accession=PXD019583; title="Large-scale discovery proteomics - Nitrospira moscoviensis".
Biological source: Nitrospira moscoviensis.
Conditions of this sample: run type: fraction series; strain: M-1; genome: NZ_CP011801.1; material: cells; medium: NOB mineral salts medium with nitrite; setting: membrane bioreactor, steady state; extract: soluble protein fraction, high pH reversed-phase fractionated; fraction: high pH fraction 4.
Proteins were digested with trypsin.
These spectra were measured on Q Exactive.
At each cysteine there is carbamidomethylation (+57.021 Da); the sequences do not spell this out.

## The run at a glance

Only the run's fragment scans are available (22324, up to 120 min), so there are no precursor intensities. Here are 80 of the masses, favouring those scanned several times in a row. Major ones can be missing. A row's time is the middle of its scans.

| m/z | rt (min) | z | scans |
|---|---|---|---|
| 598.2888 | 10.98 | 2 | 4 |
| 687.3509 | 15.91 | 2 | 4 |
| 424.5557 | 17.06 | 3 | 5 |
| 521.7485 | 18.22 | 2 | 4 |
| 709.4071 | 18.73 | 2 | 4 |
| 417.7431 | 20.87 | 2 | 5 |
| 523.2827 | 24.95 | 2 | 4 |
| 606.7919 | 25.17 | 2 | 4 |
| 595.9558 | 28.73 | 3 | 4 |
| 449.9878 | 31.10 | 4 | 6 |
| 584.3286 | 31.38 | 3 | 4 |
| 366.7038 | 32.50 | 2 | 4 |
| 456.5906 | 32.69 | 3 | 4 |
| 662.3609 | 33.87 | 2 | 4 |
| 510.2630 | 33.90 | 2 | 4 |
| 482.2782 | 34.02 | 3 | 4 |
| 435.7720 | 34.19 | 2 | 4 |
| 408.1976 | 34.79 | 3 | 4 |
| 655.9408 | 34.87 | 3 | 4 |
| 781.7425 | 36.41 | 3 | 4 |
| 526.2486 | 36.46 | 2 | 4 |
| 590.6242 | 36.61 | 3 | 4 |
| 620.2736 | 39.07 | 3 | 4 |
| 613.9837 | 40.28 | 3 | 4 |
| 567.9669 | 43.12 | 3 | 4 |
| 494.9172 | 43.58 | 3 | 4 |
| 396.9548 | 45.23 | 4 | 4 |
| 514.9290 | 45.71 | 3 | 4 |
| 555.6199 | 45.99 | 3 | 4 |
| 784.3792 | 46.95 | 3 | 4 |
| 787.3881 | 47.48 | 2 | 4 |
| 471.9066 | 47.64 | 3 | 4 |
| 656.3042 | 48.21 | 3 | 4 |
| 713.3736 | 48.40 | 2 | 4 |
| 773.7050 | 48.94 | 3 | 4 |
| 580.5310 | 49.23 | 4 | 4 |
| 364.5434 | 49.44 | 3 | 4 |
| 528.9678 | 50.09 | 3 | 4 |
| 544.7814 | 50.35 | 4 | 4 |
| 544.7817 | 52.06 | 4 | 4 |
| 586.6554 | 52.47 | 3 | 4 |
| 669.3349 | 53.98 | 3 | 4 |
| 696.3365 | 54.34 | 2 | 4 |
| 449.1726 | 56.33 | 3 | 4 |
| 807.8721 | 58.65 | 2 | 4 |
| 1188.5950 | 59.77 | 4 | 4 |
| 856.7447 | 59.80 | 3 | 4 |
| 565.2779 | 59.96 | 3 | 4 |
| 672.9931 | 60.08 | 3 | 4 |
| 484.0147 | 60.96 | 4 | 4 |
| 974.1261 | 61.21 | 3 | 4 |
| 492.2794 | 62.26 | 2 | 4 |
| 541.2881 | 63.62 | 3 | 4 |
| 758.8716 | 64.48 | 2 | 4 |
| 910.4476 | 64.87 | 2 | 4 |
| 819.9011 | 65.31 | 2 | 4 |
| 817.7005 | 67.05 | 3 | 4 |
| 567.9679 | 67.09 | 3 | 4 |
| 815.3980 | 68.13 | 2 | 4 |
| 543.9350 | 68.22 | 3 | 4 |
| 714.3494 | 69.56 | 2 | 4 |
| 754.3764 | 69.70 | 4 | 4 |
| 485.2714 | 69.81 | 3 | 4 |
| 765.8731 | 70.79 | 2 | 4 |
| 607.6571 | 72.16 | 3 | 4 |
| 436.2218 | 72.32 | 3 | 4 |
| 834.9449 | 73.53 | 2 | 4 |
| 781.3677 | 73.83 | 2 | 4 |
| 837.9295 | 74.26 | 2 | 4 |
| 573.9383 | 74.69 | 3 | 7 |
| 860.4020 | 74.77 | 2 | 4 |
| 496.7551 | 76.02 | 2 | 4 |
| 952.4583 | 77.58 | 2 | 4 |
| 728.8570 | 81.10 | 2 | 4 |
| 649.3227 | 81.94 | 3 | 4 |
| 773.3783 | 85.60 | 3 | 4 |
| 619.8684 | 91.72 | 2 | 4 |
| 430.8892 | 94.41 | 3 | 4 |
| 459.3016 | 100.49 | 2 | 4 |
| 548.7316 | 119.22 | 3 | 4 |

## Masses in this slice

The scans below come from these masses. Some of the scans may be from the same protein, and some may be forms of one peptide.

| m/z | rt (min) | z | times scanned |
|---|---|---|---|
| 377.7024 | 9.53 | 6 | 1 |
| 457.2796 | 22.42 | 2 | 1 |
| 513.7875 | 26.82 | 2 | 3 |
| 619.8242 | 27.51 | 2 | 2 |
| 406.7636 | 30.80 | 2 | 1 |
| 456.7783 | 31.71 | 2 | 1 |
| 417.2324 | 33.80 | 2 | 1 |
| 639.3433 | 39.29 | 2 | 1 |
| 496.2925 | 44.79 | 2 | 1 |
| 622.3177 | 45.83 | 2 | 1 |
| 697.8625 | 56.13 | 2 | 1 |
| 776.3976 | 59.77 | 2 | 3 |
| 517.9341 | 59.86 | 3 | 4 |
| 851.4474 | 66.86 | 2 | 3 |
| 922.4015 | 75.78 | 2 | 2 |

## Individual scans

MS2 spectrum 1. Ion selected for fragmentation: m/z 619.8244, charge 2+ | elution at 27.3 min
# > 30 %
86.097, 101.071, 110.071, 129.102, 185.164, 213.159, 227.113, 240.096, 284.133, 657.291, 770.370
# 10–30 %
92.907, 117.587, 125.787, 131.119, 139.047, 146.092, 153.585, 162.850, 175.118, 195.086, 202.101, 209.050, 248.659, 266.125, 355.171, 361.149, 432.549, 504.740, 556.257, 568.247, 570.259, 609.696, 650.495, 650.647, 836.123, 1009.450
Ranking:
1. IVQQLSSQAGHA, high
Fragment annotation: y(2) (227.113); y(3) (284.133); y(4) (355.171); y(6) (570.259); y(7) (657.291); y(8) (770.370); b(2) (213.159); y(3)-H2O (266.125); y(10)-H2O++ (504.740); a(2) (185.164); int(GH) (195.086); imm. L/I (86.097); imm. Q (101.071); imm. H (110.071)

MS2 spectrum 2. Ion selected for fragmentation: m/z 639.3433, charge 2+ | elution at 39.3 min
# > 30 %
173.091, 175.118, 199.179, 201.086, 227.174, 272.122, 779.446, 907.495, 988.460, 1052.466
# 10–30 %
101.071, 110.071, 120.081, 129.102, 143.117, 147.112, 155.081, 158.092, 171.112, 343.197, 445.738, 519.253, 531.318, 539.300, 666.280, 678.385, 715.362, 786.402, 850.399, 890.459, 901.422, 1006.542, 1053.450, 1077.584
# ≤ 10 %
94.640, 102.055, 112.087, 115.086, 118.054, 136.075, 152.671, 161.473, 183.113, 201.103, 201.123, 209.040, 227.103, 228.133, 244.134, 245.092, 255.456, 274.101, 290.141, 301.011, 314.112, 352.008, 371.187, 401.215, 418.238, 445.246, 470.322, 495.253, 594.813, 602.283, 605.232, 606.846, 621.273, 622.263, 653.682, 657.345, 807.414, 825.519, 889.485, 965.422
Ranking:
1. AEAVQTFLKDR, high
Fragment annotation: y(1) (175.118); y(2) (290.141); y(3) (418.238); y(4) (531.318); y(5) (678.385); y(6) (779.446); y(7) (907.495); y(8) (1006.542); y(9) (1077.584); y(9)++ (539.300); b(2) (201.086); b(3) (272.122); b(4) (371.187); y(1)-NH3 (158.092); y(3)-NH3 (401.215); y(7)-H2O (889.485); y(7)-NH3 (890.459); y(7)-H2O++ (445.246); y(7)-NH3++ (445.738); y(10)-H2O++ (594.813); a(2) (173.091); a(4) (343.197); int(AV-CO) (143.117); int(AV) (171.112); int(VQ) (228.133); imm. Q (101.071); imm. E (102.055); imm. R-NH3 (112.087); imm. F (120.081)

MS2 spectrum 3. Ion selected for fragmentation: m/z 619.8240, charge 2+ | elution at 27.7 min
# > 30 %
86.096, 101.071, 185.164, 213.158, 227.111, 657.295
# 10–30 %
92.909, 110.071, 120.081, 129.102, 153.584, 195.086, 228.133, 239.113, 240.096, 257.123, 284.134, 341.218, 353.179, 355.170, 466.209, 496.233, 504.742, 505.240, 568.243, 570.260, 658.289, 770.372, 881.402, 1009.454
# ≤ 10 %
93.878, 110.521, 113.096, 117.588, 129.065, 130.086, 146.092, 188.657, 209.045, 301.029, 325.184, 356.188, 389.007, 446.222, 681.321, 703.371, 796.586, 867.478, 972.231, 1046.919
Same precursor as scan 1 and at about the same time. The peaks in common include scan 1's b(2), y(2), y(3), y(4), y(6), y(7) and y(8).
Ranking:
1. IVQQLSSQAGHA, high
Fragment annotation: y(2) (227.111); y(3) (284.134); y(4) (355.170); y(6) (570.260); y(7) (657.295); y(8) (770.372); b(2) (213.158); b(3) (341.218); y(5)-NH3 (466.209); y(9)-NH3 (881.402); y(10)-NH3 (1009.454); y(10)-H2O++ (504.742); y(10)-NH3++ (505.240); a(2) (185.164); int(AG) (129.065); int(GH) (195.086); int(VQ) (228.133); int(QQ) (257.123); int(VQQ) (356.188); imm. L/I (86.096); imm. Q (101.071); imm. H (110.071)

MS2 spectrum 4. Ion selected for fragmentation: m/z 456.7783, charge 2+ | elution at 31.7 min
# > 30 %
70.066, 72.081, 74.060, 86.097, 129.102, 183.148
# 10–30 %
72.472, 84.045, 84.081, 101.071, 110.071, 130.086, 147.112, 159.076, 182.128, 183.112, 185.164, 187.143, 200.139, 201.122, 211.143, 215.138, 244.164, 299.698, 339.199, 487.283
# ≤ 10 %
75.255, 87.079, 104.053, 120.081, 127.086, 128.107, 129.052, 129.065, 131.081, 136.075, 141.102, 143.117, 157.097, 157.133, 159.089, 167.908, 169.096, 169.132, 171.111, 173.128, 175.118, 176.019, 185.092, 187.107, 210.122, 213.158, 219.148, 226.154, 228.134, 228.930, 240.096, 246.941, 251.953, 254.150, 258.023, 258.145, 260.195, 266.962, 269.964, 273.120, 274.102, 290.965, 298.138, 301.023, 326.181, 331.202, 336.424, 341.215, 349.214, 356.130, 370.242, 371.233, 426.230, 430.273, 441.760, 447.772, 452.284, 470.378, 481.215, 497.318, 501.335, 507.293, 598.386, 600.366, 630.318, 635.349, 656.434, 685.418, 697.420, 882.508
Ranking:
1. QVSPIQLK, high
Fragment annotation: y(1) (147.112); y(2) (260.195); y(4) (501.335); y(5) (598.386); y(5)++ (299.698); y(6) (685.418); b(2) (228.134); y(1)-H2O (129.102); y(1)-NH3 (130.086); y(3)-H2O (370.242); y(3)-NH3 (371.233); b(2)-H2O (210.122); b(3)-NH3 (298.138); b(5)-H2O (507.293); b(6)-H2O (635.349); a(1) (101.071); a(2) (200.139); prec-H2O++ (447.772); int(PIQ) (339.199); int(SPIQ) (426.230); int(PIQL) (452.284); imm. P (70.066); imm. V (72.081); imm. Q-NH3 (84.045); imm. K-NH3 (84.081); imm. L/I (86.097)
Looks chimeric with: TGDIVSGQIRPPK (3+), giving b(2) (159.076); y(2) (244.164); b(3) (274.102); y(3) (341.215); y(4) (497.318); y(8) (882.508)

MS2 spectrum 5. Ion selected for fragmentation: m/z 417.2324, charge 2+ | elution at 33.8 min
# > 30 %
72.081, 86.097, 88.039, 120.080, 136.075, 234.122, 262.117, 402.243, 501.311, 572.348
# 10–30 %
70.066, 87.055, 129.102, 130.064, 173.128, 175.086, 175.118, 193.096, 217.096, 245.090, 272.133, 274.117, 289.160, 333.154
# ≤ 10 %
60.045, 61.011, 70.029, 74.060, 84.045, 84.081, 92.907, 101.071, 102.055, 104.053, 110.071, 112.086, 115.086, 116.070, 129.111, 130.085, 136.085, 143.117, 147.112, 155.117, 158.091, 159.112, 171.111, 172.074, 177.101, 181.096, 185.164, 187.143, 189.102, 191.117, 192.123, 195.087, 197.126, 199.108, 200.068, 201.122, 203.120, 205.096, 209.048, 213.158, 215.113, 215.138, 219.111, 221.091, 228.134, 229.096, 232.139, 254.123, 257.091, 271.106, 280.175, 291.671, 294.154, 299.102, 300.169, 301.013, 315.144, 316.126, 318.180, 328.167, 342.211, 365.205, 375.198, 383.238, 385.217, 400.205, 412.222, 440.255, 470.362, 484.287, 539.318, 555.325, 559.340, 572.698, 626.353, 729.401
Ranking:
1. NFAVIGGR, high
Fragment annotation: y(1) (175.118); y(2) (232.139); y(3) (289.160); y(4) (402.243); y(5) (501.311); y(6) (572.348); b(2) (262.117); b(3) (333.154); y(1)-NH3 (158.091); y(2)-NH3 (215.113); y(3)-NH3 (272.133); y(4)-NH3 (385.217); y(5)-NH3 (484.287); y(6)-NH3 (555.325); b(2)-NH3 (245.090); b(3)-H2O (315.144); b(3)-NH3 (316.126); a(1) (87.055); a(2) (234.122); int(AV-CO) (143.117); int(AV) (171.111); int(VI-CO) (185.164); int(FA-CO) (191.117); int(VI) (213.158); int(FA) (219.111); int(IGG) (228.134); int(FAV) (318.180); imm. V (72.081); imm. L/I (86.097); imm. R-NH3 (112.086); imm. F (120.080); imm. R (129.111)

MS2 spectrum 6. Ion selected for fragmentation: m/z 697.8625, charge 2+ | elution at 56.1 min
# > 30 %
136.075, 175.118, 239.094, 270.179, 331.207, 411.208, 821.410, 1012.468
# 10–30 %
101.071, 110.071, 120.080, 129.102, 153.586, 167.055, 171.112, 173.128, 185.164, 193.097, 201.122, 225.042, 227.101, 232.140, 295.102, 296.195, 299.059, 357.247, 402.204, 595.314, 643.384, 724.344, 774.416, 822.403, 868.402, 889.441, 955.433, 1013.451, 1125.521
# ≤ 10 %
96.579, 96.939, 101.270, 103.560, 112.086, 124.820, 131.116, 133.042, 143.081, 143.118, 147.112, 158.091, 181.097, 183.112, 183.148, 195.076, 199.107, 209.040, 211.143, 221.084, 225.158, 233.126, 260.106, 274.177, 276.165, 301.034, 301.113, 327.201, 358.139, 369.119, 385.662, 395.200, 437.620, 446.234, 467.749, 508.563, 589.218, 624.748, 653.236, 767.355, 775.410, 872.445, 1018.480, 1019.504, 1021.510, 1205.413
Ranking:
1. IGVLGSTSAYDVGR, high
Fragment annotation: y(1) (175.118); y(2) (232.140); y(3) (331.207); y(4) (446.234); y(7) (767.355); y(8) (868.402); y(9) (955.433); y(10) (1012.468); b(2) (171.112); b(3) (270.179); y(1)-NH3 (158.091); a(2) (143.118); int(GVLG) (327.201); imm. R-NH3 (112.086); imm. Y (136.075)

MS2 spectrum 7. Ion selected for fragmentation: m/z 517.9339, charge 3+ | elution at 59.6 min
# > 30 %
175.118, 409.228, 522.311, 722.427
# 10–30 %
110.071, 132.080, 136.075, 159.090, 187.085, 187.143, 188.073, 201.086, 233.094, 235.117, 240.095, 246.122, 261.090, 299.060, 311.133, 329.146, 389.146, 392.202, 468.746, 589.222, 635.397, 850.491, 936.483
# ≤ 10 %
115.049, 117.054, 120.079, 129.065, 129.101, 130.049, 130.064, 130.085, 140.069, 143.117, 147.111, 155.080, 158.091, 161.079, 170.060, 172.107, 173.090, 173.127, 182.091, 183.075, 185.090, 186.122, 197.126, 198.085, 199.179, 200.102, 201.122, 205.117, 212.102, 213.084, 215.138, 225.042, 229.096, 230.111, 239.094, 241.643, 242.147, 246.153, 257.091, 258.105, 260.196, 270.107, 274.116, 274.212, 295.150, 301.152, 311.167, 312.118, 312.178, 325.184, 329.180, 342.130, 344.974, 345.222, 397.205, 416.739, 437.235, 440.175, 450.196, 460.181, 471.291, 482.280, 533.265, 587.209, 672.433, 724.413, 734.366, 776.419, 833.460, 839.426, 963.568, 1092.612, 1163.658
Ranking:
1. MEQAEIQSLLPHR, high
Fragment annotation: y(1) (175.118); y(2) (312.178); y(3) (409.228); y(3)++ (205.117); y(4) (522.311); y(5) (635.397); y(6) (722.427); y(7) (850.491); y(8) (963.568); y(8)++ (482.280); y(9) (1092.612); y(10) (1163.658); b(2) (261.090); b(3) (389.146); b(4) (460.181); b(5) (589.222); y(1)-NH3 (158.091); y(2)-NH3 (295.150); y(3)-NH3 (392.202); y(7)-NH3 (833.460); y(7)-H2O++ (416.739); a(2) (233.094); int(QA-CO) (172.107); int(AE-CO) (173.090); int(SL-CO) (173.127); int(AE-H2O) (183.075); int(QA) (200.102); int(AE) (201.086); int(SL) (201.122); int(EQ-CO) (230.111); int(PH) (235.117); int(EQ-H2O) (240.095); int(IQ) (242.147); int(EQ) (258.105); int(EQA-H2O) (311.133); int(IQS-H2O) (311.167); int(EQA) (329.146); int(IQS) (329.180); imm. H (110.071)

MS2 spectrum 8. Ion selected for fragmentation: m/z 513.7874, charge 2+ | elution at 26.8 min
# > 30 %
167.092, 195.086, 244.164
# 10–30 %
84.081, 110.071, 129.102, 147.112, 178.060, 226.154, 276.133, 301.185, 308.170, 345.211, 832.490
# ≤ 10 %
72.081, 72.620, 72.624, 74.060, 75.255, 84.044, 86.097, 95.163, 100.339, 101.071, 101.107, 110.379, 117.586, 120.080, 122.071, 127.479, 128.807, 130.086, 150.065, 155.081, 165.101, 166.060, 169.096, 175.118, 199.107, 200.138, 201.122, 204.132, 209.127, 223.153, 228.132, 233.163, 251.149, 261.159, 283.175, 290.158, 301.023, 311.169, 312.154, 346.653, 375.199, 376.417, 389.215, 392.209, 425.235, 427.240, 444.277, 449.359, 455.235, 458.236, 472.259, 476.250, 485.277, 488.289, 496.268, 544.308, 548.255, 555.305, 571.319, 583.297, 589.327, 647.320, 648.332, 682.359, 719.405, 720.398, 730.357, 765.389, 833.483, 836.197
Ranking:
1. GHLFQVTPK, high
Fragment annotation: y(1) (147.112); y(2) (244.164); y(3) (345.211); y(4) (444.277); y(6) (719.405); y(7) (832.490); y(8)++ (485.277); b(2) (195.086); b(3) (308.170); b(4) (455.235); b(5) (583.297); b(6) (682.359); b(7)++ (392.209); y(1)-H2O (129.102); y(1)-NH3 (130.086); y(2)-H2O (226.154); y(5)-NH3 (555.305); b(3)-H2O (290.158); a(2) (167.092); a(4) (427.240); int(TP) (199.107); int(QV-CO) (200.138); int(VT) (201.122); int(HL-CO) (223.153); int(QV) (228.132); int(LF-CO) (233.163); int(HL) (251.149); int(LF) (261.159); int(FQ) (276.133); int(FQV) (375.199); int(LFQ) (389.215); int(FQVT) (476.250); imm. V (72.081); imm. T (74.060); imm. Q-NH3 (84.044); imm. K-NH3 (84.081); imm. L/I (86.097); imm. Q (101.071); imm. K (101.107); imm. H (110.071); imm. F (120.080)

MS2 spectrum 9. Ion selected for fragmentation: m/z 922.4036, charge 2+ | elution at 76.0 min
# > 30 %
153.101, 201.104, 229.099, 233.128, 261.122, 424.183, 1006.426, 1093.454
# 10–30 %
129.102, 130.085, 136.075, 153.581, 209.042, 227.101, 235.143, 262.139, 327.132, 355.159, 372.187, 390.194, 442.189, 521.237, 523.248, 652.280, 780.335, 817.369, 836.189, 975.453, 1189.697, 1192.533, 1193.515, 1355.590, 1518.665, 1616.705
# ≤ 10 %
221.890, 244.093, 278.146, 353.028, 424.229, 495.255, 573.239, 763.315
Ranking:
1. PMPYYVSPEQMMQDK, high
Fragment annotation: y(2) (262.139); y(3) (390.194); y(4) (521.237); y(6) (780.335); y(8) (1006.426); y(9) (1093.454); y(11) (1355.590); y(12) (1518.665); b(2) (229.099); b(5) (652.280); b(10) (1192.533); y(1)-H2O (129.102); y(1)-NH3 (130.085); y(3)-H2O (372.187); y(6)-NH3 (763.315); a(2) (201.104); int(PE) (227.101); int(PY-CO) (233.128); int(QD) (244.093); int(PY) (261.122); int(YY) (327.132); int(PEQ) (355.159); int(PYY) (424.183); int(SPEQ) (442.189); imm. Y (136.075)

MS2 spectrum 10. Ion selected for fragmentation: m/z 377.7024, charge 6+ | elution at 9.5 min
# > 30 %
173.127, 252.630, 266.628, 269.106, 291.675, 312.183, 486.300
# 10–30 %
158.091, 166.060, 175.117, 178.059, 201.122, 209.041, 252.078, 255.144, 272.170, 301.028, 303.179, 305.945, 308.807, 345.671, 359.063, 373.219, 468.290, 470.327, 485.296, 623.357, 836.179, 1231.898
Ranking: unassigned

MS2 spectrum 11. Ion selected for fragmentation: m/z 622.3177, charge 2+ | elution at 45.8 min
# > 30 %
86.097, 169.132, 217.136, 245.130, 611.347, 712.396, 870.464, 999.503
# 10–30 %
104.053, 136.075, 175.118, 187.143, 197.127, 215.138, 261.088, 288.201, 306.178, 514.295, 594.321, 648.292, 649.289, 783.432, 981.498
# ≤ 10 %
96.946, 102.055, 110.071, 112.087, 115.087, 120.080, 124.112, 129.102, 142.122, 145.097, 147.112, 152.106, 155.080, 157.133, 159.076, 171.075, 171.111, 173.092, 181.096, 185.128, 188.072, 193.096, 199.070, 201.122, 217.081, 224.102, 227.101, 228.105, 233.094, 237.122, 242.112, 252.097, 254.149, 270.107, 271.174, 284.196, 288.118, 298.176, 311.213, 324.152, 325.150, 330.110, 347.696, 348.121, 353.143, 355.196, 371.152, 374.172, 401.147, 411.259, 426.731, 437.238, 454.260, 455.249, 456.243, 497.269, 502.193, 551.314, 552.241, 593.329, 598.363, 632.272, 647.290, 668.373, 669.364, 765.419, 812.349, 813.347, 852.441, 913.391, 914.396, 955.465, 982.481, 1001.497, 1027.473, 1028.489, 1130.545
Ranking:
1. LMESATPPELR, high
Fragment annotation: y(1) (175.118); y(2) (288.201); y(4) (514.295); y(5) (611.347); y(5)++ (306.178); y(6) (712.396); y(7) (783.432); y(8) (870.464); y(9) (999.503); y(10) (1130.545); b(2) (245.130); b(3) (374.172); y(2)-NH3 (271.174); y(4)-NH3 (497.269); y(5)-NH3 (594.321); y(6)-H2O++ (347.696); y(7)-H2O (765.419); y(8)-H2O++ (426.731); y(9)-H2O (981.498); y(9)-NH3 (982.481); a(2) (217.136); int(AT-CO) (145.097); int(AT-H2O) (155.080); int(SA) (159.076); int(AT) (173.092); int(ES-H2O) (199.070); int(ES) (217.081); int(PE) (227.101); int(ME-CO) (233.094); int(ME) (261.088); int(ESA-H2O) (270.107); int(ESA) (288.118); int(PPE) (324.152); int(MES-H2O) (330.110); int(MES) (348.121); int(PPEL) (437.238); imm. L/I (86.097); imm. E (102.055); imm. M (104.053); imm. R-NH3 (112.087)

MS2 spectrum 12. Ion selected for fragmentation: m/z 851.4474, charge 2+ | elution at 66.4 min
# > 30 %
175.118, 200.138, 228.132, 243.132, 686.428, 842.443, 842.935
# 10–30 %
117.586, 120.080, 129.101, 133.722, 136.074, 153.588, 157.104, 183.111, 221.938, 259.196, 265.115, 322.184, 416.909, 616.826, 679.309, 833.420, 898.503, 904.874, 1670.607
Ranking: no confident match

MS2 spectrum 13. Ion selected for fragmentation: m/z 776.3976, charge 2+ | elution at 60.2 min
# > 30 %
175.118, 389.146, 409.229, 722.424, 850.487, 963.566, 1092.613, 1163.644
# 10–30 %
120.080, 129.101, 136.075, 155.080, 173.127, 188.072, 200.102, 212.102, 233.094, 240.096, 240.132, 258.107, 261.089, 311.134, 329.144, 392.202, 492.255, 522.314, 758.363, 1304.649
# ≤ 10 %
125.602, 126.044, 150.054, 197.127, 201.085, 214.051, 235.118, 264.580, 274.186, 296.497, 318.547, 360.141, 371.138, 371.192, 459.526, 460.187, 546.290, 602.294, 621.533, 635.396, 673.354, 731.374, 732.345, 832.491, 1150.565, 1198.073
The same neutral mass as scan 7, at another charge. Shared peaks include that scan's y(3), y(4), y(5), y(6), y(7), y(8), y(9) and y(10).
Ranking:
1. MEQAEIQSLLPHR, high
Fragment annotation: y(1) (175.118); y(3) (409.229); y(4) (522.314); y(5) (635.396); y(6) (722.424); y(7) (850.487); y(8) (963.566); y(9) (1092.613); y(10) (1163.644); b(2) (261.089); b(3) (389.146); b(4) (460.187); y(3)-NH3 (392.202); b(3)-H2O (371.138); a(2) (233.094); int(QA) (200.102); int(AE) (201.085); int(PH) (235.118); int(EQ-H2O) (240.096); int(EQ) (258.107); int(EQA-H2O) (311.134); int(EQA) (329.144); int(EIQ) (371.192)

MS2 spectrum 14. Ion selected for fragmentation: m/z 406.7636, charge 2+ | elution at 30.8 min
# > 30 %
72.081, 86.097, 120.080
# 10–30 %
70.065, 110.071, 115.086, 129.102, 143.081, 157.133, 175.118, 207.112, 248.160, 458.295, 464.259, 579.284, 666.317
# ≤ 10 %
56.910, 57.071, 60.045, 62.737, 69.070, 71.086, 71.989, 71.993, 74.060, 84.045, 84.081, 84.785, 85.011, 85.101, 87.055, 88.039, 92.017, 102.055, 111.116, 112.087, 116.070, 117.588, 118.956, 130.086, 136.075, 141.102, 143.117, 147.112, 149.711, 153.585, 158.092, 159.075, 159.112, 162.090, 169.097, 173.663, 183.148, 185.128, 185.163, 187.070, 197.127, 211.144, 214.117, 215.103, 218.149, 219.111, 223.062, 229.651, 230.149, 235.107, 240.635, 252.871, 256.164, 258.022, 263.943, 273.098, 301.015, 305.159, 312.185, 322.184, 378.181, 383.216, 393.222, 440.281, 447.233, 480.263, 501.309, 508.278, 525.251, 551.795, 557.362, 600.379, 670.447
Ranking:
1. AALVPLTK, high
Fragment annotation: y(1) (147.112); y(2) (248.160); y(4) (458.295); y(4)++ (229.651); y(5) (557.362); y(6) (670.447); b(2) (143.081); b(3) (256.164); y(1)-H2O (129.102); y(1)-NH3 (130.086); y(2)-H2O (230.149); y(4)-H2O (440.281); a(2) (115.086); int(AL-CO) (157.133); int(PL-CO) (183.148); int(AL) (185.128); int(VP) (197.127); int(PL) (211.144); imm. P (70.065); imm. V (72.081); imm. T (74.060); imm. K-NH3 (84.081); imm. L/I (86.097)
Looks chimeric with: FSDAAFR (2+), giving y(1) (175.118); b(2) (235.107); y(2) (322.184); y(3) (393.222); y(4) (464.259); y(5) (579.284); y(6) (666.317)

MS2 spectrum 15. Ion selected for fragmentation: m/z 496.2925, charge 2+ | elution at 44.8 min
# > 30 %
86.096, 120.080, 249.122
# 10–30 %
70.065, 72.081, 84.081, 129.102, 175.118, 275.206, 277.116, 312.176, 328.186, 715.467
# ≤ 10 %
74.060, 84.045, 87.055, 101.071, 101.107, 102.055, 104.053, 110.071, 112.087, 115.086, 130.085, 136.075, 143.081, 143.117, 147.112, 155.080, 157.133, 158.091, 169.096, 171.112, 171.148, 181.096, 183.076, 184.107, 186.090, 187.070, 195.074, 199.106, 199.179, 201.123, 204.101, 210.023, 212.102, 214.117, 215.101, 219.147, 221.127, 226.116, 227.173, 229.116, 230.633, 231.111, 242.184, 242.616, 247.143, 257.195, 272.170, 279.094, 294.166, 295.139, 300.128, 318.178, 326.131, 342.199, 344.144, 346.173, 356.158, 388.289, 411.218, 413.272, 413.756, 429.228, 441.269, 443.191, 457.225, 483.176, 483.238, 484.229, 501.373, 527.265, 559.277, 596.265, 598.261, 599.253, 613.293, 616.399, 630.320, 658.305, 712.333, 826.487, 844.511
Ranking:
1. FEVDLLKK, high
Fragment annotation: y(1) (147.112); y(2) (275.206); y(3) (388.289); y(4) (501.373); y(5) (616.399); y(6) (715.467); y(7) (844.511); b(2) (277.116); y(1)-H2O (129.102); y(1)-NH3 (130.085); y(2)-H2O (257.195); y(7)-H2O++ (413.756); a(2) (249.122); int(LL-CO) (199.179); int(EV-CO) (201.123); int(VD) (215.101); int(LL) (227.173); int(EV) (229.116); int(LK) (242.184); int(EVD-H2O) (326.131); int(VDL) (328.186); int(DLL) (342.199); int(EVD) (344.144); int(VDLL) (441.269); int(EVDL) (457.225); imm. V (72.081); imm. E-H2O (84.045); imm. K-NH3 (84.081); imm. L/I (86.096); imm. K (101.107); imm. E (102.055); imm. F (120.080)

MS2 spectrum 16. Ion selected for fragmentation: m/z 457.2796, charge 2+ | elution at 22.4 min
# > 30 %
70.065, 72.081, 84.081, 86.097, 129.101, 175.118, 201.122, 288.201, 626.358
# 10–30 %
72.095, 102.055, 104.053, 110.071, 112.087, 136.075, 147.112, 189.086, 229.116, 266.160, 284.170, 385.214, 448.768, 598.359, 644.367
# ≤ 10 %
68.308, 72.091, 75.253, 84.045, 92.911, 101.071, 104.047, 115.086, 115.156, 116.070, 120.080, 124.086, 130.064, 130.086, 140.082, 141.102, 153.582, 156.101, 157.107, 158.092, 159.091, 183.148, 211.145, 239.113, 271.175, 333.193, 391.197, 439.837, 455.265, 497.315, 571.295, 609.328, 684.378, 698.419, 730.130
Ranking:
1. RLGVAEIR, fairly high
Fragment annotation: y(1) (175.118); y(2) (288.201); y(6) (644.367); b(5) (497.315); b(6) (626.358); y(1)-H2O (157.107); y(1)-NH3 (158.092); y(2)-NH3 (271.175); b(6)-NH3 (609.328); a(6) (598.359); prec-NH3++ (448.768); imm. V (72.081); imm. E-H2O (84.045); imm. L/I (86.097); imm. E (102.055); imm. R-NH3 (112.087)

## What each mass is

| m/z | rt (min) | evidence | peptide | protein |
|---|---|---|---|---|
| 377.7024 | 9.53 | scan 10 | unknown | - |
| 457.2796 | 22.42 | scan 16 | RLGVAEIR | prcA |
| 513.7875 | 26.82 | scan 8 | GHLFQVTPK | Uncharacterized protein (A0A0K2GCG4) |
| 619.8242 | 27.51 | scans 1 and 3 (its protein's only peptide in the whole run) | IVQQLSSQAGHA | PilZ domain-containing protein (A0A0K2GCP4) (rests on one peptide) |
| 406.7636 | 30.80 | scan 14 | AALVPLTK | ABC transporter, periplasmic binding component, putative Fe3+ transport system (A0A0K2G903) |
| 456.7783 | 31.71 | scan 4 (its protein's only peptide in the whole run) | QVSPIQLK | Putative TonB protein (A0A0K2G8Z7) (rests on one peptide) |
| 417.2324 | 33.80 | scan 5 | NFAVIGGR | prcA |
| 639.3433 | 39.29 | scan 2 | AEAVQTFLKDR | prcA |
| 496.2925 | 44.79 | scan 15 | FEVDLLKK | fabZ |
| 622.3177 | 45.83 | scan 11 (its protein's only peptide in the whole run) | LMESATPPELR | Three-Cys-motif partner protein TcmP (A0A0K2GFT0) (rests on one peptide) |
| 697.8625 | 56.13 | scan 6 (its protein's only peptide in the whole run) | IGVLGSTSAYDVGR | Putative NAD-dependent epimerase/dehydratase (A0A0K2GA66) (rests on one peptide) |
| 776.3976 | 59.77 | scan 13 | MEQAEIQSLLPHR | fabZ |
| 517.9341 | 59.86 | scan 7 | MEQAEIQSLLPHR | fabZ |
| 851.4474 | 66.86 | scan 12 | unknown | - |
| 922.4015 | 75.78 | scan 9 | PMPYYVSPEQMMQDK | prcA |

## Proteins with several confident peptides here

- Scans 2, 5, 9 and 16: 4 peptides of Proteasome subunit alpha (prcA, A0A0K2GH61). These scans cover residues 4-18, 152-170 and 218-225 of its 231 residues.
- Scans 7, 13 and 15: 2 peptides of 3-hydroxyacyl-[acyl-carrier-protein] dehydratase FabZ (fabZ, A0A0K2GGH0). These scans cover residues 1-13 and 105-112 of its 144 residues.